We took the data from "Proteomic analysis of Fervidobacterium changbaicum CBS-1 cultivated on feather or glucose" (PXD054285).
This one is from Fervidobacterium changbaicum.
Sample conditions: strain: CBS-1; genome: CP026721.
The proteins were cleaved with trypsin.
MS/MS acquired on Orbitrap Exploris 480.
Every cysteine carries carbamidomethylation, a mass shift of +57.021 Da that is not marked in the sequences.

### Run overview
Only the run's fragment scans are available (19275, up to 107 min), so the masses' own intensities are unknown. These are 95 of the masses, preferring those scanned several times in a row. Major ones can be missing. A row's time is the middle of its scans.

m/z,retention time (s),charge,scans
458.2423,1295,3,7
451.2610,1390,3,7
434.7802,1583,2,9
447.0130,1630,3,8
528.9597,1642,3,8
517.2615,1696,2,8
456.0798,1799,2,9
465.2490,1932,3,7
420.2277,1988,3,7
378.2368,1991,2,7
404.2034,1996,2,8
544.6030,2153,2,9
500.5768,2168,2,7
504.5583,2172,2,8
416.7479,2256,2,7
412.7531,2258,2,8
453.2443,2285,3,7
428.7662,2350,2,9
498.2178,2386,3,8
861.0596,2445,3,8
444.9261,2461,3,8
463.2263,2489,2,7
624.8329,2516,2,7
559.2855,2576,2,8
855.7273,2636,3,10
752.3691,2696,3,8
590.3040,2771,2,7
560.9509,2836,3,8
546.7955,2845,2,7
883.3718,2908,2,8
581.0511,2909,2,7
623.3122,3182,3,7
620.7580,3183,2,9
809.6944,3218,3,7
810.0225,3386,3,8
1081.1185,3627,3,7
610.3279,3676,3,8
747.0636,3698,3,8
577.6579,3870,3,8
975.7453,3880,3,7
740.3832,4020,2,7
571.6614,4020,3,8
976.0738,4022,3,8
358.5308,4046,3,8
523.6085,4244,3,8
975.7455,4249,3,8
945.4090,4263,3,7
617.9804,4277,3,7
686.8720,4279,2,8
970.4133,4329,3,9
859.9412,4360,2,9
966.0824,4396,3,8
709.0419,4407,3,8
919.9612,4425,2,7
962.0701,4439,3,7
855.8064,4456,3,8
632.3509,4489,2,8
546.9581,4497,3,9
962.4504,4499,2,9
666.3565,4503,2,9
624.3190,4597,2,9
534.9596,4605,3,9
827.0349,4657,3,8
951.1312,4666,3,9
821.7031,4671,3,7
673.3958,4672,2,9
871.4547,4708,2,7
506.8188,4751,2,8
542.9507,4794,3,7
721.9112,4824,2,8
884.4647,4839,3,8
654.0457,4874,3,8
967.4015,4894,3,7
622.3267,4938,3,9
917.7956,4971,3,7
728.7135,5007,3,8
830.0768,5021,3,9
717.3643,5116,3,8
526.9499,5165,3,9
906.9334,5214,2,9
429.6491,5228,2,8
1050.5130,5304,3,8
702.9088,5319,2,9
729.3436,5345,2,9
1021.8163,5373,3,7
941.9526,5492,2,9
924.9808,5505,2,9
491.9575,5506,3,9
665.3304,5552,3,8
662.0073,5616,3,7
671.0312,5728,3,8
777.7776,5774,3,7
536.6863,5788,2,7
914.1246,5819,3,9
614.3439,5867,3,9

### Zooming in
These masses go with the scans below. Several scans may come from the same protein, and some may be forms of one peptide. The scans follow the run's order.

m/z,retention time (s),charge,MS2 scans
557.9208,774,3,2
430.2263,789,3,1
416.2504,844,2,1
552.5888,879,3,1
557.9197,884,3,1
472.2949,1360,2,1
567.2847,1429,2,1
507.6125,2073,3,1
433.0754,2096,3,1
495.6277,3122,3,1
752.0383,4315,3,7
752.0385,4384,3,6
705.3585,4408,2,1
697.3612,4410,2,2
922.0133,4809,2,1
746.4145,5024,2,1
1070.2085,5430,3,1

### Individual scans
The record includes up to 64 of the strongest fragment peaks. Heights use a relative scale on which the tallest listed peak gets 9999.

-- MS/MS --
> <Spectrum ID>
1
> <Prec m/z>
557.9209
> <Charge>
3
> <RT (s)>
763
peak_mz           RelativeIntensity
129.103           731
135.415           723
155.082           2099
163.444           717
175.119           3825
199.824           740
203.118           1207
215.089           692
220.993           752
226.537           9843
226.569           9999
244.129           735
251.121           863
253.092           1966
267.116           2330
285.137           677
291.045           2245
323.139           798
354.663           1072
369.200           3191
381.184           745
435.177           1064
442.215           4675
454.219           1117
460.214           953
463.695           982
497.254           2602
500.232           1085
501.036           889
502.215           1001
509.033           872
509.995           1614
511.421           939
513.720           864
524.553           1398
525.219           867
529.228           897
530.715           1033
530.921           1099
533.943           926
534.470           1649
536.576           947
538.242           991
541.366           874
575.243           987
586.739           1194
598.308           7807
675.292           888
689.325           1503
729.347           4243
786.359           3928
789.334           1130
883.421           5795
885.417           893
Top hit: M(+15.99)FHDKNPGMTQGHR
Est. probability: 99%
Other candidates: none in contention
Fragment assignments:
| m/z | ion |
|---|---|
| 175.12 | y(1) |
| 369.20 | y(3) |
| 497.25 | y(4) |
| 598.31 | y(5) |
| 729.35 | y(6) |
| 883.42 | y(8) |
| 442.22 | y(8)^2+ |
| 689.33 | y(12)^2+ |
| 675.29 | b(5) |
| 789.33 | b(6) |
| 463.70 | b(8)-17^2+ |
| 267.12 | a(2) |
| 155.08 | int PG |
| 244.13 | int DK |
| 253.09 | int HD |
| 285.14 | int FH |

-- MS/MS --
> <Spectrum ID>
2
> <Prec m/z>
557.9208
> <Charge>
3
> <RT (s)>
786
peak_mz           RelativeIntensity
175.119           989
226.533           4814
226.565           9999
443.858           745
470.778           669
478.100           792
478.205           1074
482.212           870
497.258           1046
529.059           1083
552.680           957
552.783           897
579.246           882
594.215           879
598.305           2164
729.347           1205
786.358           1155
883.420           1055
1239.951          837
Same precursor as scan 1 and at about the same time. Recurring here: scan 1's y(1), y(4), y(5), y(6) and y(8).
Top hit: M(+15.99)FHDKNPGMTQGHR
Est. probability: 90%
Other candidates: none in contention
Fragment assignments:
| m/z | ion |
|---|---|
| 175.12 | y(1) |
| 497.26 | y(4) |
| 598.31 | y(5) |
| 729.35 | y(6) |
| 786.36 | y(7) |
| 883.42 | y(8) |
| 579.25 | b(10)-18^2+ |

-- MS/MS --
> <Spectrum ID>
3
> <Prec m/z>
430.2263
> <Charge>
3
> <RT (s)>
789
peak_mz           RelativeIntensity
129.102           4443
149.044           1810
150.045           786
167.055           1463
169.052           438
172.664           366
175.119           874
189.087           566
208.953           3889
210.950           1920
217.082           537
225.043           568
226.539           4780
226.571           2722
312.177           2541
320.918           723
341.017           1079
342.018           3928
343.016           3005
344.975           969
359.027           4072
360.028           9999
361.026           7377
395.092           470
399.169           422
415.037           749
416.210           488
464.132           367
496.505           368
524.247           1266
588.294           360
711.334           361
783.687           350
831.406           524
Top hit: LKSEFEKDHR
Est. probability: 85%
Other candidates: none in contention
Fragment assignments:
| m/z | ion |
|---|---|
| 175.12 | y(1) |
| 312.18 | y(2) |
| 831.41 | y(6) |
| 416.21 | y(6)^2+ |
| 524.25 | y(8)^2+ |
| 588.29 | y(9)^2+ |

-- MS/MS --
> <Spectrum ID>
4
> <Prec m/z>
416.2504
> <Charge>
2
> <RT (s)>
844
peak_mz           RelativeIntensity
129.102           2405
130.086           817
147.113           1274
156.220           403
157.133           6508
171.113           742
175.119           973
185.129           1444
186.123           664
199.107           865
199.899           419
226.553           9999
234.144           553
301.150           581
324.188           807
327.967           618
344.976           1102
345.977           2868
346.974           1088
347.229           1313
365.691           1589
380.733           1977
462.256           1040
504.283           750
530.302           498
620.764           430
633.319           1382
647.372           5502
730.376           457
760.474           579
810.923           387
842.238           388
Top hit: ALGKDISK
Est. probability: 99%
Other candidates: none in contention
Protein: Glutamate dehydrogenase (CBS1_04315, A0ABX5QRC7)
Fragment assignments:
| m/z | ion |
|---|---|
| 147.11 | y(1) |
| 234.14 | y(2) |
| 347.23 | y(3) |
| 462.26 | y(4) |
| 647.37 | y(6) |
| 324.19 | y(6)^2+ |
| 380.73 | y(7)^2+ |
| 185.13 | b(2) |
| 129.10 | y(1)-18 |
| 130.09 | y(1)-17 |
| 157.13 | a(2) |
| 171.11 | int LG |
| 186.12 | int GK |
| 301.15 | int GKD |

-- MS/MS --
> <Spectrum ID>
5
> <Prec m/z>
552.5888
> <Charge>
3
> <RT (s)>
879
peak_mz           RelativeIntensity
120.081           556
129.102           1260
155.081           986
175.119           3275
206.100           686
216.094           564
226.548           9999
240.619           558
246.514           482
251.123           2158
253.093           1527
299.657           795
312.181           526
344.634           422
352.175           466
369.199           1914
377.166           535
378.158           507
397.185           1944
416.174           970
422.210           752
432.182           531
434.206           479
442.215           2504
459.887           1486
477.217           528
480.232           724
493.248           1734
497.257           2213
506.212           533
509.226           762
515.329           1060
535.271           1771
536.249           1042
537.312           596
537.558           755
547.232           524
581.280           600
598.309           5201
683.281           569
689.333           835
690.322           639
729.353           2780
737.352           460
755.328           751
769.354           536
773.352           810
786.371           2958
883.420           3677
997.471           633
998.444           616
Against scan 2, this peptide measures about 16.00 Da lighter. Shared peaks include that scan's y(1), y(4), y(5), y(6), y(7) and y(8).
Top hit: MFHDKNPGMTQGHR
Est. probability: 99%
Other candidates: none in contention
Fragment assignments:
| m/z | ion |
|---|---|
| 175.12 | y(1) |
| 312.18 | y(2) |
| 369.20 | y(3) |
| 497.26 | y(4) |
| 598.31 | y(5) |
| 299.66 | y(5)^2+ |
| 729.35 | y(6) |
| 786.37 | y(7) |
| 883.42 | y(8) |
| 442.22 | y(8)^2+ |
| 997.47 | y(9) |
| 689.33 | y(12)^2+ |
| 459.89 | y(12)^3+ |
| 416.17 | b(3) |
| 773.35 | b(6) |
| 352.18 | y(3)-17 |
| 480.23 | y(4)-17 |
| 240.62 | y(4)-17^2+ |
| 581.28 | y(5)-17 |
| 769.35 | y(7)-17 |
| 755.33 | b(6)-18 |
| 251.12 | a(2) |
| 155.08 | int PG |
| 253.09 | int HD |
| 120.08 | imm. F |

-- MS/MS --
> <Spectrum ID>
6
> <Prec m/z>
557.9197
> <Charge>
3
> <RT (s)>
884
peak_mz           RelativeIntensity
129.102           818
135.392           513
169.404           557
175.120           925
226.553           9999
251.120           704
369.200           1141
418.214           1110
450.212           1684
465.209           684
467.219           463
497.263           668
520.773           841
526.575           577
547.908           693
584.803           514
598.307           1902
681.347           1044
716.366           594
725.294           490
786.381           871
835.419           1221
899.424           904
The same precursor as scan 2, but 2 min later. A modification may sit on another residue here, which would move the fragments between the two sites. Recurring here: that scan's y(1), y(4) and y(5).
Top hit: MFHDKNPGM(+15.99)TQGHR
Est. probability: 85%
Other candidates: none in contention
Fragment assignments:
| m/z | ion |
|---|---|
| 175.12 | y(1) |
| 369.20 | y(3) |
| 497.26 | y(4) |
| 598.31 | y(5) |
| 899.42 | y(8) |
| 450.21 | y(8)^2+ |
| 681.35 | y(6)-64 |
| 835.42 | y(8)-64 |
| 418.21 | y(8)-64^2+ |
| 251.12 | a(2) |

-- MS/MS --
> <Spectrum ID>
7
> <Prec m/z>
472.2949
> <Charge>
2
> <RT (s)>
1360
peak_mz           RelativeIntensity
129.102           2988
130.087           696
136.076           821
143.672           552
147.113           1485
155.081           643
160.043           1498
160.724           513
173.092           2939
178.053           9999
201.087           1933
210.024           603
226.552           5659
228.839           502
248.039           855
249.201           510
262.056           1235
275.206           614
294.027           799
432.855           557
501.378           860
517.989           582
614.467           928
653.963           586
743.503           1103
Top hit: AEEILIKK
Est. probability: 99%
Other candidates: none in contention
Protein: Glutamate dehydrogenase (CBS1_04315, A0ABX5QRC7)
Fragment assignments:
| m/z | ion |
|---|---|
| 147.11 | y(1) |
| 275.21 | y(2) |
| 501.38 | y(4) |
| 614.47 | y(5) |
| 743.50 | y(6) |
| 201.09 | b(2) |
| 129.10 | y(1)-18 |
| 130.09 | y(1)-17 |
| 173.09 | a(2) |

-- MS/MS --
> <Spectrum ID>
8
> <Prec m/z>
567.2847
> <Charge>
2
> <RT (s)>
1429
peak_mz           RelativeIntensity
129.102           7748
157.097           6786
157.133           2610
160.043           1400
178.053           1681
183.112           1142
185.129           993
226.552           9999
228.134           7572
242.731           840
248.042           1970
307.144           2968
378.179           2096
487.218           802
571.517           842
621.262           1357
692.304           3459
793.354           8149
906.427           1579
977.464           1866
Top hit: GVAITANEACK
Est. probability: 99%
Other candidates: none in contention
Protein: Glutamate dehydrogenase (CBS1_04315, A0ABX5QRC7)
Fragment assignments:
| m/z | ion |
|---|---|
| 307.14 | y(2) |
| 378.18 | y(3) |
| 621.26 | y(5) |
| 692.30 | y(6) |
| 793.35 | y(7) |
| 906.43 | y(8) |
| 977.46 | y(9) |
| 157.10 | b(2) |
| 228.13 | b(3) |
| 129.10 | a(2) |
| 157.13 | int AI-28 |
| 185.13 | int AI |

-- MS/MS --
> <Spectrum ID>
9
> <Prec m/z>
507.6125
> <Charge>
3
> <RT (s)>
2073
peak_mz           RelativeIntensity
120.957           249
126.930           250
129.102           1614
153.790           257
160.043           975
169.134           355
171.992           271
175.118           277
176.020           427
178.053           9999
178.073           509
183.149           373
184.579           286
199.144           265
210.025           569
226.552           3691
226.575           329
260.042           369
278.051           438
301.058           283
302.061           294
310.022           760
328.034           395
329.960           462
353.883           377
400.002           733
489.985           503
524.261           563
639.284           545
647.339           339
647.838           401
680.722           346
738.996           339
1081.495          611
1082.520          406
Top hit: KVVLEANKDYWR
Est. probability: 90%
Other candidates: none in contention
Protein: ABC transporter substrate-binding protein (CBS1_07630, A0ABX5QSV9)
Fragment assignments:
| m/z | ion |
|---|---|
| 175.12 | y(1) |
| 524.26 | y(3) |
| 639.28 | y(4) |
| 1081.50 | y(8) |
| 647.34 | y(10)^2+ |
| 647.84 | y(10)^2+ isotope |

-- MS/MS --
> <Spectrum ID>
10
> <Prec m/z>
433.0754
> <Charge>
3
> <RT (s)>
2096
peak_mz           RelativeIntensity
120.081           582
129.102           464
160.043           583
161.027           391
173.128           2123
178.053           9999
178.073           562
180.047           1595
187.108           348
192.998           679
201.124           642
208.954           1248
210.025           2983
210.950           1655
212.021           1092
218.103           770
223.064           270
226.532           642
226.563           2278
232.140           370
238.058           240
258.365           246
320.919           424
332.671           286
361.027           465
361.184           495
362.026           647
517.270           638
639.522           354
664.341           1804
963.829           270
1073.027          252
Top hit: not identified

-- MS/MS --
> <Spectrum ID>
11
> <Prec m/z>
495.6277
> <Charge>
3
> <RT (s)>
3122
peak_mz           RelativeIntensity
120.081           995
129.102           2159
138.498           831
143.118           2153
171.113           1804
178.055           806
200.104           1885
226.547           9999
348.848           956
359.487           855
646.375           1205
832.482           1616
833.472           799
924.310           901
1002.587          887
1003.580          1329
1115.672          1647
Top hit: VAAQIGISVEELKK
Est. probability: 90%
Other candidates: none in contention
Fragment assignments:
| m/z | ion |
|---|---|
| 646.38 | y(5) |
| 832.48 | y(7) |
| 1002.59 | y(9) |
| 1115.67 | y(10) |
| 171.11 | b(2) |
| 129.10 | y(1)-18 |
| 143.12 | a(2) |

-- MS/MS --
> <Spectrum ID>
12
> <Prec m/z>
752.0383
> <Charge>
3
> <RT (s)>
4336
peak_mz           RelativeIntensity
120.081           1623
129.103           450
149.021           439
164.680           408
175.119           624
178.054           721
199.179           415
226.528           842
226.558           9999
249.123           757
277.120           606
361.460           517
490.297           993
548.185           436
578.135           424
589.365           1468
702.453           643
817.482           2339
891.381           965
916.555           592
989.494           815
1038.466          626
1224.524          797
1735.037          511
Top hit: FEAEREEFEGNVDIVLTTR
Est. probability: 99%
Other candidates: none in contention
Fragment assignments:
| m/z | ion |
|---|---|
| 175.12 | y(1) |
| 490.30 | y(4) |
| 589.37 | y(5) |
| 702.45 | y(6) |
| 817.48 | y(7) |
| 916.56 | y(8) |
| 989.49 | y(17)^2+ |
| 277.12 | b(2) |
| 891.38 | b(7) |
| 1038.47 | b(8) |
| 1224.52 | b(10) |
| 249.12 | a(2) |
| 120.08 | imm. F |

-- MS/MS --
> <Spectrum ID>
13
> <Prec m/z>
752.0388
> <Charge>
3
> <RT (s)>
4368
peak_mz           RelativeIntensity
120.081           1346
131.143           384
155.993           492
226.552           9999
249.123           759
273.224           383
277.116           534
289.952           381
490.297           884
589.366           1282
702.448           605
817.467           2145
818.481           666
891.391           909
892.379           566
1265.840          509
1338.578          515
The same precursor as scan 12. Shared peaks include that scan's b(2), b(7), y(4), y(5), y(6) and y(7).
Top hit: FEAEREEFEGNVDIVLTTR
Est. probability: 90%
Other candidates: none in contention
Fragment assignments:
| m/z | ion |
|---|---|
| 490.30 | y(4) |
| 589.37 | y(5) |
| 702.45 | y(6) |
| 817.47 | y(7) |
| 277.12 | b(2) |
| 891.39 | b(7) |
| 1338.58 | b(11) |
| 249.12 | a(2) |
| 120.08 | imm. F |

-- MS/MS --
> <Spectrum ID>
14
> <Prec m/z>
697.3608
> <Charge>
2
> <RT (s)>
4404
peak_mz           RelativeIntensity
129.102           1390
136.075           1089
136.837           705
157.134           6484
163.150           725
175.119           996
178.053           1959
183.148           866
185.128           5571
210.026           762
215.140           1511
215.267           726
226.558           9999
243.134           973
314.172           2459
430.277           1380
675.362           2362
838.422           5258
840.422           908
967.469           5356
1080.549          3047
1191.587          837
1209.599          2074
Top hit: ALELEYNMALAR
Est. probability: 99%
Other candidates: none in contention
Fragment assignments:
| m/z | ion |
|---|---|
| 175.12 | y(1) |
| 430.28 | y(4) |
| 675.36 | y(6) |
| 838.42 | y(7) |
| 967.47 | y(8) |
| 1080.55 | y(9) |
| 1209.60 | y(10) |
| 185.13 | b(2) |
| 314.17 | b(3) |
| 1191.59 | y(10)-18 |
| 157.13 | a(2) |
| 215.14 | int LE-28 |
| 243.13 | int LE |
| 136.08 | imm. Y |

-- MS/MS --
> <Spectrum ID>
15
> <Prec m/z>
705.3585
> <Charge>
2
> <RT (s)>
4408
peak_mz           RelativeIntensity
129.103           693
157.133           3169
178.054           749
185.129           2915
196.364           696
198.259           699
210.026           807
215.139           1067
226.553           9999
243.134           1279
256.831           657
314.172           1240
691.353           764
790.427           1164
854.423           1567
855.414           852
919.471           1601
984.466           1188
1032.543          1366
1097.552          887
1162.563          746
Compared with scan 14, this peptide measures about 16.00 Da heavier. The peaks in common include scan 14's b(2) and b(3). Shifted by that mass: that scan's y(6) to 691.35, y(7) to 854.42.
Top hit: ALELEYNM(+15.99)ALAR
Est. probability: 90%
Other candidates: none in contention
Fragment assignments:
| m/z | ion |
|---|---|
| 691.35 | y(6) |
| 854.42 | y(7) |
| 185.13 | b(2) |
| 314.17 | b(3) |
| 1032.54 | y(9)-64 |
| 157.13 | a(2) |

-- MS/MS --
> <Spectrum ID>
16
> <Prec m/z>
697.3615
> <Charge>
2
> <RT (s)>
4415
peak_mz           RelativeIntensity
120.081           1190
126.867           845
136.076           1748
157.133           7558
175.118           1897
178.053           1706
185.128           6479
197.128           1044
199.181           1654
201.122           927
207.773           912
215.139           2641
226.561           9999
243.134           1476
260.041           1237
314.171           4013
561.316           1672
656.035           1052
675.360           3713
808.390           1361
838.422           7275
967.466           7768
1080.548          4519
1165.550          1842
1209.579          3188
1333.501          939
Same precursor as scan 14 and at about the same time. The peaks in common include scan 14's b(2), b(3), y(1), y(6), y(7), y(8) and y(9).
Top hit: ALELEYNMALAR
Est. probability: 99%
Other candidates: none in contention
Fragment assignments:
| m/z | ion |
|---|---|
| 175.12 | y(1) |
| 561.32 | y(5) |
| 675.36 | y(6) |
| 838.42 | y(7) |
| 967.47 | y(8) |
| 1080.55 | y(9) |
| 185.13 | b(2) |
| 314.17 | b(3) |
| 157.13 | a(2) |
| 215.14 | int LE-28 |
| 243.13 | int LE |
| 136.08 | imm. Y |

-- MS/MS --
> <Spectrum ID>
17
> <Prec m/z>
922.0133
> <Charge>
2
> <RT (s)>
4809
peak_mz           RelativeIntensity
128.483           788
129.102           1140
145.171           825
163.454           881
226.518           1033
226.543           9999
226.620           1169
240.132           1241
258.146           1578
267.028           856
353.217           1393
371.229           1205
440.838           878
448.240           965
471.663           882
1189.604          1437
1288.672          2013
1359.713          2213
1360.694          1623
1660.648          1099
Top hit: GVTLIAVNTDAQVLDVSK
Est. probability: 90%
Other candidates: none in contention
Protein: Cell division protein FtsZ (ftsZ, A0ABX5QPP8)
Fragment assignments:
| m/z | ion |
|---|---|
| 448.24 | y(4) |
| 1189.60 | y(11) |
| 1288.67 | y(12) |
| 1359.71 | y(13) |
| 258.15 | b(3) |
| 371.23 | b(4) |
| 240.13 | b(3)-18 |
| 353.22 | b(4)-18 |
| 129.10 | a(2) |

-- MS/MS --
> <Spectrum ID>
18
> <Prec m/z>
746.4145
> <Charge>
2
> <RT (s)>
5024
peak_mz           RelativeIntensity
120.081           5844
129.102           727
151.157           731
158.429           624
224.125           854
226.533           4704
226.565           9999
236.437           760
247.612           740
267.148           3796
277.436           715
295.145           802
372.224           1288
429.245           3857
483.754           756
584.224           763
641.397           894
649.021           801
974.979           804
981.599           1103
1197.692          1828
Top hit: FFSEIQVLVGPQK
Est. probability: 90%
Other candidates: none in contention
Protein: Glutamate dehydrogenase (CBS1_04315, A0ABX5QRC7)
Fragment assignments:
| m/z | ion |
|---|---|
| 372.22 | y(3) |
| 429.25 | y(4) |
| 641.40 | y(6) |
| 981.60 | y(9) |
| 1197.69 | y(11) |
| 295.15 | b(2) |
| 129.10 | y(1)-18 |
| 267.15 | a(2) |
| 120.08 | imm. F |

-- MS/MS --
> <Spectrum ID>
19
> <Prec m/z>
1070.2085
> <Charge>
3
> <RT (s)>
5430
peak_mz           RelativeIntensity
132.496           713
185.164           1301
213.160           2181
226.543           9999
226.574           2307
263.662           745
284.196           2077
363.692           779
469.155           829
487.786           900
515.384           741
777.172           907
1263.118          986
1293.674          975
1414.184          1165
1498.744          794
Top hit: IVAVSDVSGGLYNENGLDINDLIAYRDANK
Est. probability: 60%
Other candidates: none in contention
Protein: Glutamate dehydrogenase (CBS1_04315, A0ABX5QRC7), if the peptide is right
Fragment assignments:
| m/z | ion |
|---|---|
| 1263.12 | y(23)^2+ |
| 1498.74 | y(28)^2+ |
| 213.16 | b(2) |
| 284.20 | b(3) |
| 185.16 | a(2) |

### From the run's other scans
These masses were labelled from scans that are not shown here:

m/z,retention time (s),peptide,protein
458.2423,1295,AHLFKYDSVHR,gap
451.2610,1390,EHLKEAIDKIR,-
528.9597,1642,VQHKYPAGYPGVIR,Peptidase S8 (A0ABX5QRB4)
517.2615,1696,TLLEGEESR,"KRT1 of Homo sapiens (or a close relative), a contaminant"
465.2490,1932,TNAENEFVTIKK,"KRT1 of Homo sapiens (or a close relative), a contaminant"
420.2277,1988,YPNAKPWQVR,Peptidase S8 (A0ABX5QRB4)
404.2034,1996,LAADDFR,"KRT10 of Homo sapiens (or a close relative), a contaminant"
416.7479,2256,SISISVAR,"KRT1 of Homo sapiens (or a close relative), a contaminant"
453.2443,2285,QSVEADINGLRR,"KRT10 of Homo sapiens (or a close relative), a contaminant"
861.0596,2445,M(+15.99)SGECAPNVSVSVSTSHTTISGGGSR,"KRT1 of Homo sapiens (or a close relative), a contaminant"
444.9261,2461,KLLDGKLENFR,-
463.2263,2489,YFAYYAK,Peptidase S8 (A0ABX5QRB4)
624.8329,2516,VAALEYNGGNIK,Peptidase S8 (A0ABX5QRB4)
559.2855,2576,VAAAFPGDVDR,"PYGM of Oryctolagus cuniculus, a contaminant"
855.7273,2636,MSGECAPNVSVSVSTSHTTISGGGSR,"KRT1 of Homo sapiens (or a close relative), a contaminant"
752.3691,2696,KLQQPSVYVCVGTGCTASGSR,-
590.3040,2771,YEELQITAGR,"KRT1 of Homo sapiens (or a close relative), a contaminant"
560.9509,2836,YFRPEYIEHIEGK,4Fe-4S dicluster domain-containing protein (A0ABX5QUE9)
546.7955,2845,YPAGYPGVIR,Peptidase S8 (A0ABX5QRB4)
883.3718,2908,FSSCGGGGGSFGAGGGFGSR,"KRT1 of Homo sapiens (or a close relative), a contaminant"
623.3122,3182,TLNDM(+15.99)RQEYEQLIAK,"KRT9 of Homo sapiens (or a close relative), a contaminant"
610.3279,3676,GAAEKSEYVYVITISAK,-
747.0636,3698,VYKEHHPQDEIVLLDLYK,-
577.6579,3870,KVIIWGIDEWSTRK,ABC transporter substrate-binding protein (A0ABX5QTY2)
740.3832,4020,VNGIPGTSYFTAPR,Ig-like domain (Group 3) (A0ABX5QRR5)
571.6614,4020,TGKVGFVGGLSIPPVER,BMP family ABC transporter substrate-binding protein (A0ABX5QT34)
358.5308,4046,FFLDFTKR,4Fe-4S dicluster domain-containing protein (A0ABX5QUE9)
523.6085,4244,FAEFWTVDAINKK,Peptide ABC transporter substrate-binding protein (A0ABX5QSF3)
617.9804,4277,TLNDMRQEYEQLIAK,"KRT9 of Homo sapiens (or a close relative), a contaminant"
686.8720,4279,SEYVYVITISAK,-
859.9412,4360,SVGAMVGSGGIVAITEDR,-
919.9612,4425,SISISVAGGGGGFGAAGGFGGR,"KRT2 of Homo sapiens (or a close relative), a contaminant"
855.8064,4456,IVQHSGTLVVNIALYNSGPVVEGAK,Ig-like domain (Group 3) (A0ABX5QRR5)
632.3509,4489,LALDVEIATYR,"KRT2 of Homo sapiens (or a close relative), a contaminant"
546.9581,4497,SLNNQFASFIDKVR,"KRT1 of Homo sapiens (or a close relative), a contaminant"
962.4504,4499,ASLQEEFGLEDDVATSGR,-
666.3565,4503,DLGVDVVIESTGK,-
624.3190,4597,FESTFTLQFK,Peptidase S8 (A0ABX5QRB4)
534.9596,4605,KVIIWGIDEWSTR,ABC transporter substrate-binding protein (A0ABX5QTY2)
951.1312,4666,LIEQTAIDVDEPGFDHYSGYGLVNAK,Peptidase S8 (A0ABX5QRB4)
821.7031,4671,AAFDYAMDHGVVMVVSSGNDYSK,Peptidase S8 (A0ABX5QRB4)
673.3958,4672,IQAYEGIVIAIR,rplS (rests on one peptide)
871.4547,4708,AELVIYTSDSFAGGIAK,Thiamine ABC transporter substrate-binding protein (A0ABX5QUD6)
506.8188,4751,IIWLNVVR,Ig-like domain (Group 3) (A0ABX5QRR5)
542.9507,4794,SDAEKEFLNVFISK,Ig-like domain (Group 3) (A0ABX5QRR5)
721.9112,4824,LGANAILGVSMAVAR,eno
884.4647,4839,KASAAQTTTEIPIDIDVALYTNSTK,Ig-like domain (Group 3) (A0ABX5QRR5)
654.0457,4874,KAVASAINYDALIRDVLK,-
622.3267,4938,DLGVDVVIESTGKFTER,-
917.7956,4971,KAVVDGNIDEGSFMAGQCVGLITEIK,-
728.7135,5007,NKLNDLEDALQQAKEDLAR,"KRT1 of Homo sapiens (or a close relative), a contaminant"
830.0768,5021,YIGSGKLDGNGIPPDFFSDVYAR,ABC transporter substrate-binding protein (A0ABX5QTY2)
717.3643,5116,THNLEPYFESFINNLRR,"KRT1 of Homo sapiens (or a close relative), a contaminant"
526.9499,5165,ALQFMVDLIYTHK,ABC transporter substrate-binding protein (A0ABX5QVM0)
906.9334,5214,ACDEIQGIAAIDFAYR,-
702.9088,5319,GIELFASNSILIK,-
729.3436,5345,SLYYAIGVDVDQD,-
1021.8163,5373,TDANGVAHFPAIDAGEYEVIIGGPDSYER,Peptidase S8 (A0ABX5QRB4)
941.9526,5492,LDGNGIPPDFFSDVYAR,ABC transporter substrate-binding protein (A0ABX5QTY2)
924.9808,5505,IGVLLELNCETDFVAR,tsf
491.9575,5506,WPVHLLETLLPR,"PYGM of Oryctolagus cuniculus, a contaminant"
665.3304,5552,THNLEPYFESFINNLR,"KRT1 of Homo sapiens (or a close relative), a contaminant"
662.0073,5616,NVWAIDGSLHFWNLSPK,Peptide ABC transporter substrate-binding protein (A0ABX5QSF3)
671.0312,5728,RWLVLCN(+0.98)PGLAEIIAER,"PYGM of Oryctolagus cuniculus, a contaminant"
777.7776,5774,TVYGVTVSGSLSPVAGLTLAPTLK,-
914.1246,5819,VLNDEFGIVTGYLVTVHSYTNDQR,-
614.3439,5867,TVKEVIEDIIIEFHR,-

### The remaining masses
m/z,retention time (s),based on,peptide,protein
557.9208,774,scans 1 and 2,M(+15.99)FHDKNPGMTQGHR,-
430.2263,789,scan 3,LKSEFEKDHR,-
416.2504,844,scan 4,ALGKDISK,Glutamate dehydrogenase (A0ABX5QRC7)
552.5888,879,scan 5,MFHDKNPGMTQGHR,-
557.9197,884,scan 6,MFHDKNPGM(+15.99)TQGHR,-
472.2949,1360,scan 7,AEEILIKK,Glutamate dehydrogenase (A0ABX5QRC7)
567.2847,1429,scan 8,GVAITANEACK,Glutamate dehydrogenase (A0ABX5QRC7)
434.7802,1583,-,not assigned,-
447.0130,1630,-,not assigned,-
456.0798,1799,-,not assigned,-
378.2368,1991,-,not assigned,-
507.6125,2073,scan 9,KVVLEANKDYWR,ABC transporter substrate-binding protein (A0ABX5QSV9)
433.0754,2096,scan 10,not assigned,-
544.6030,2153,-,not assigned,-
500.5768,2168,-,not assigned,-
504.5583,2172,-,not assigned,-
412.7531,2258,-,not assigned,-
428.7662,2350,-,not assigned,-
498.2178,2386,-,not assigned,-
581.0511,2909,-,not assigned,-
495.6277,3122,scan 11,VAAQIGISVEELKK,-
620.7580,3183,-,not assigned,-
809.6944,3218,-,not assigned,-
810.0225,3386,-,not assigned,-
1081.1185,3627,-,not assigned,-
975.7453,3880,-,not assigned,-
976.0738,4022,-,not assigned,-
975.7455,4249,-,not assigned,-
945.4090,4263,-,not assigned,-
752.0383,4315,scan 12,FEAEREEFEGNVDIVLTTR,-
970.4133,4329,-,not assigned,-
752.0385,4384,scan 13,FEAEREEFEGNVDIVLTTR,-
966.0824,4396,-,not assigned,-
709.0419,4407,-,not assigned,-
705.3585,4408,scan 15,ALELEYNM(+15.99)ALAR,-
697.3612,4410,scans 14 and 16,ALELEYNMALAR,-
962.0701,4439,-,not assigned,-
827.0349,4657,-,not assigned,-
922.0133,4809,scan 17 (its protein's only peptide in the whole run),GVTLIAVNTDAQVLDVSK,ftsZ (rests on one peptide)
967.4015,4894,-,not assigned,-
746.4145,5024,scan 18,FFSEIQVLVGPQK,Glutamate dehydrogenase (A0ABX5QRC7)
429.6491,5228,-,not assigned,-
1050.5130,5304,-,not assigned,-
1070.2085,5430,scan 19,IVAVSDVSGGLYNENGLDINDLIAYRDANK (uncertain),"Glutamate dehydrogenase (A0ABX5QRC7), if the peptide is right"
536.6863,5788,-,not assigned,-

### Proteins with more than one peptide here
- Scans 4, 7, 8 and 18: 4 peptides of Glutamate dehydrogenase (CBS1_04315, A0ABX5QRC7). These scans cover residues 136-148, 201-219 and 334-341 of its 427 residues. Scan 19 may belong here too.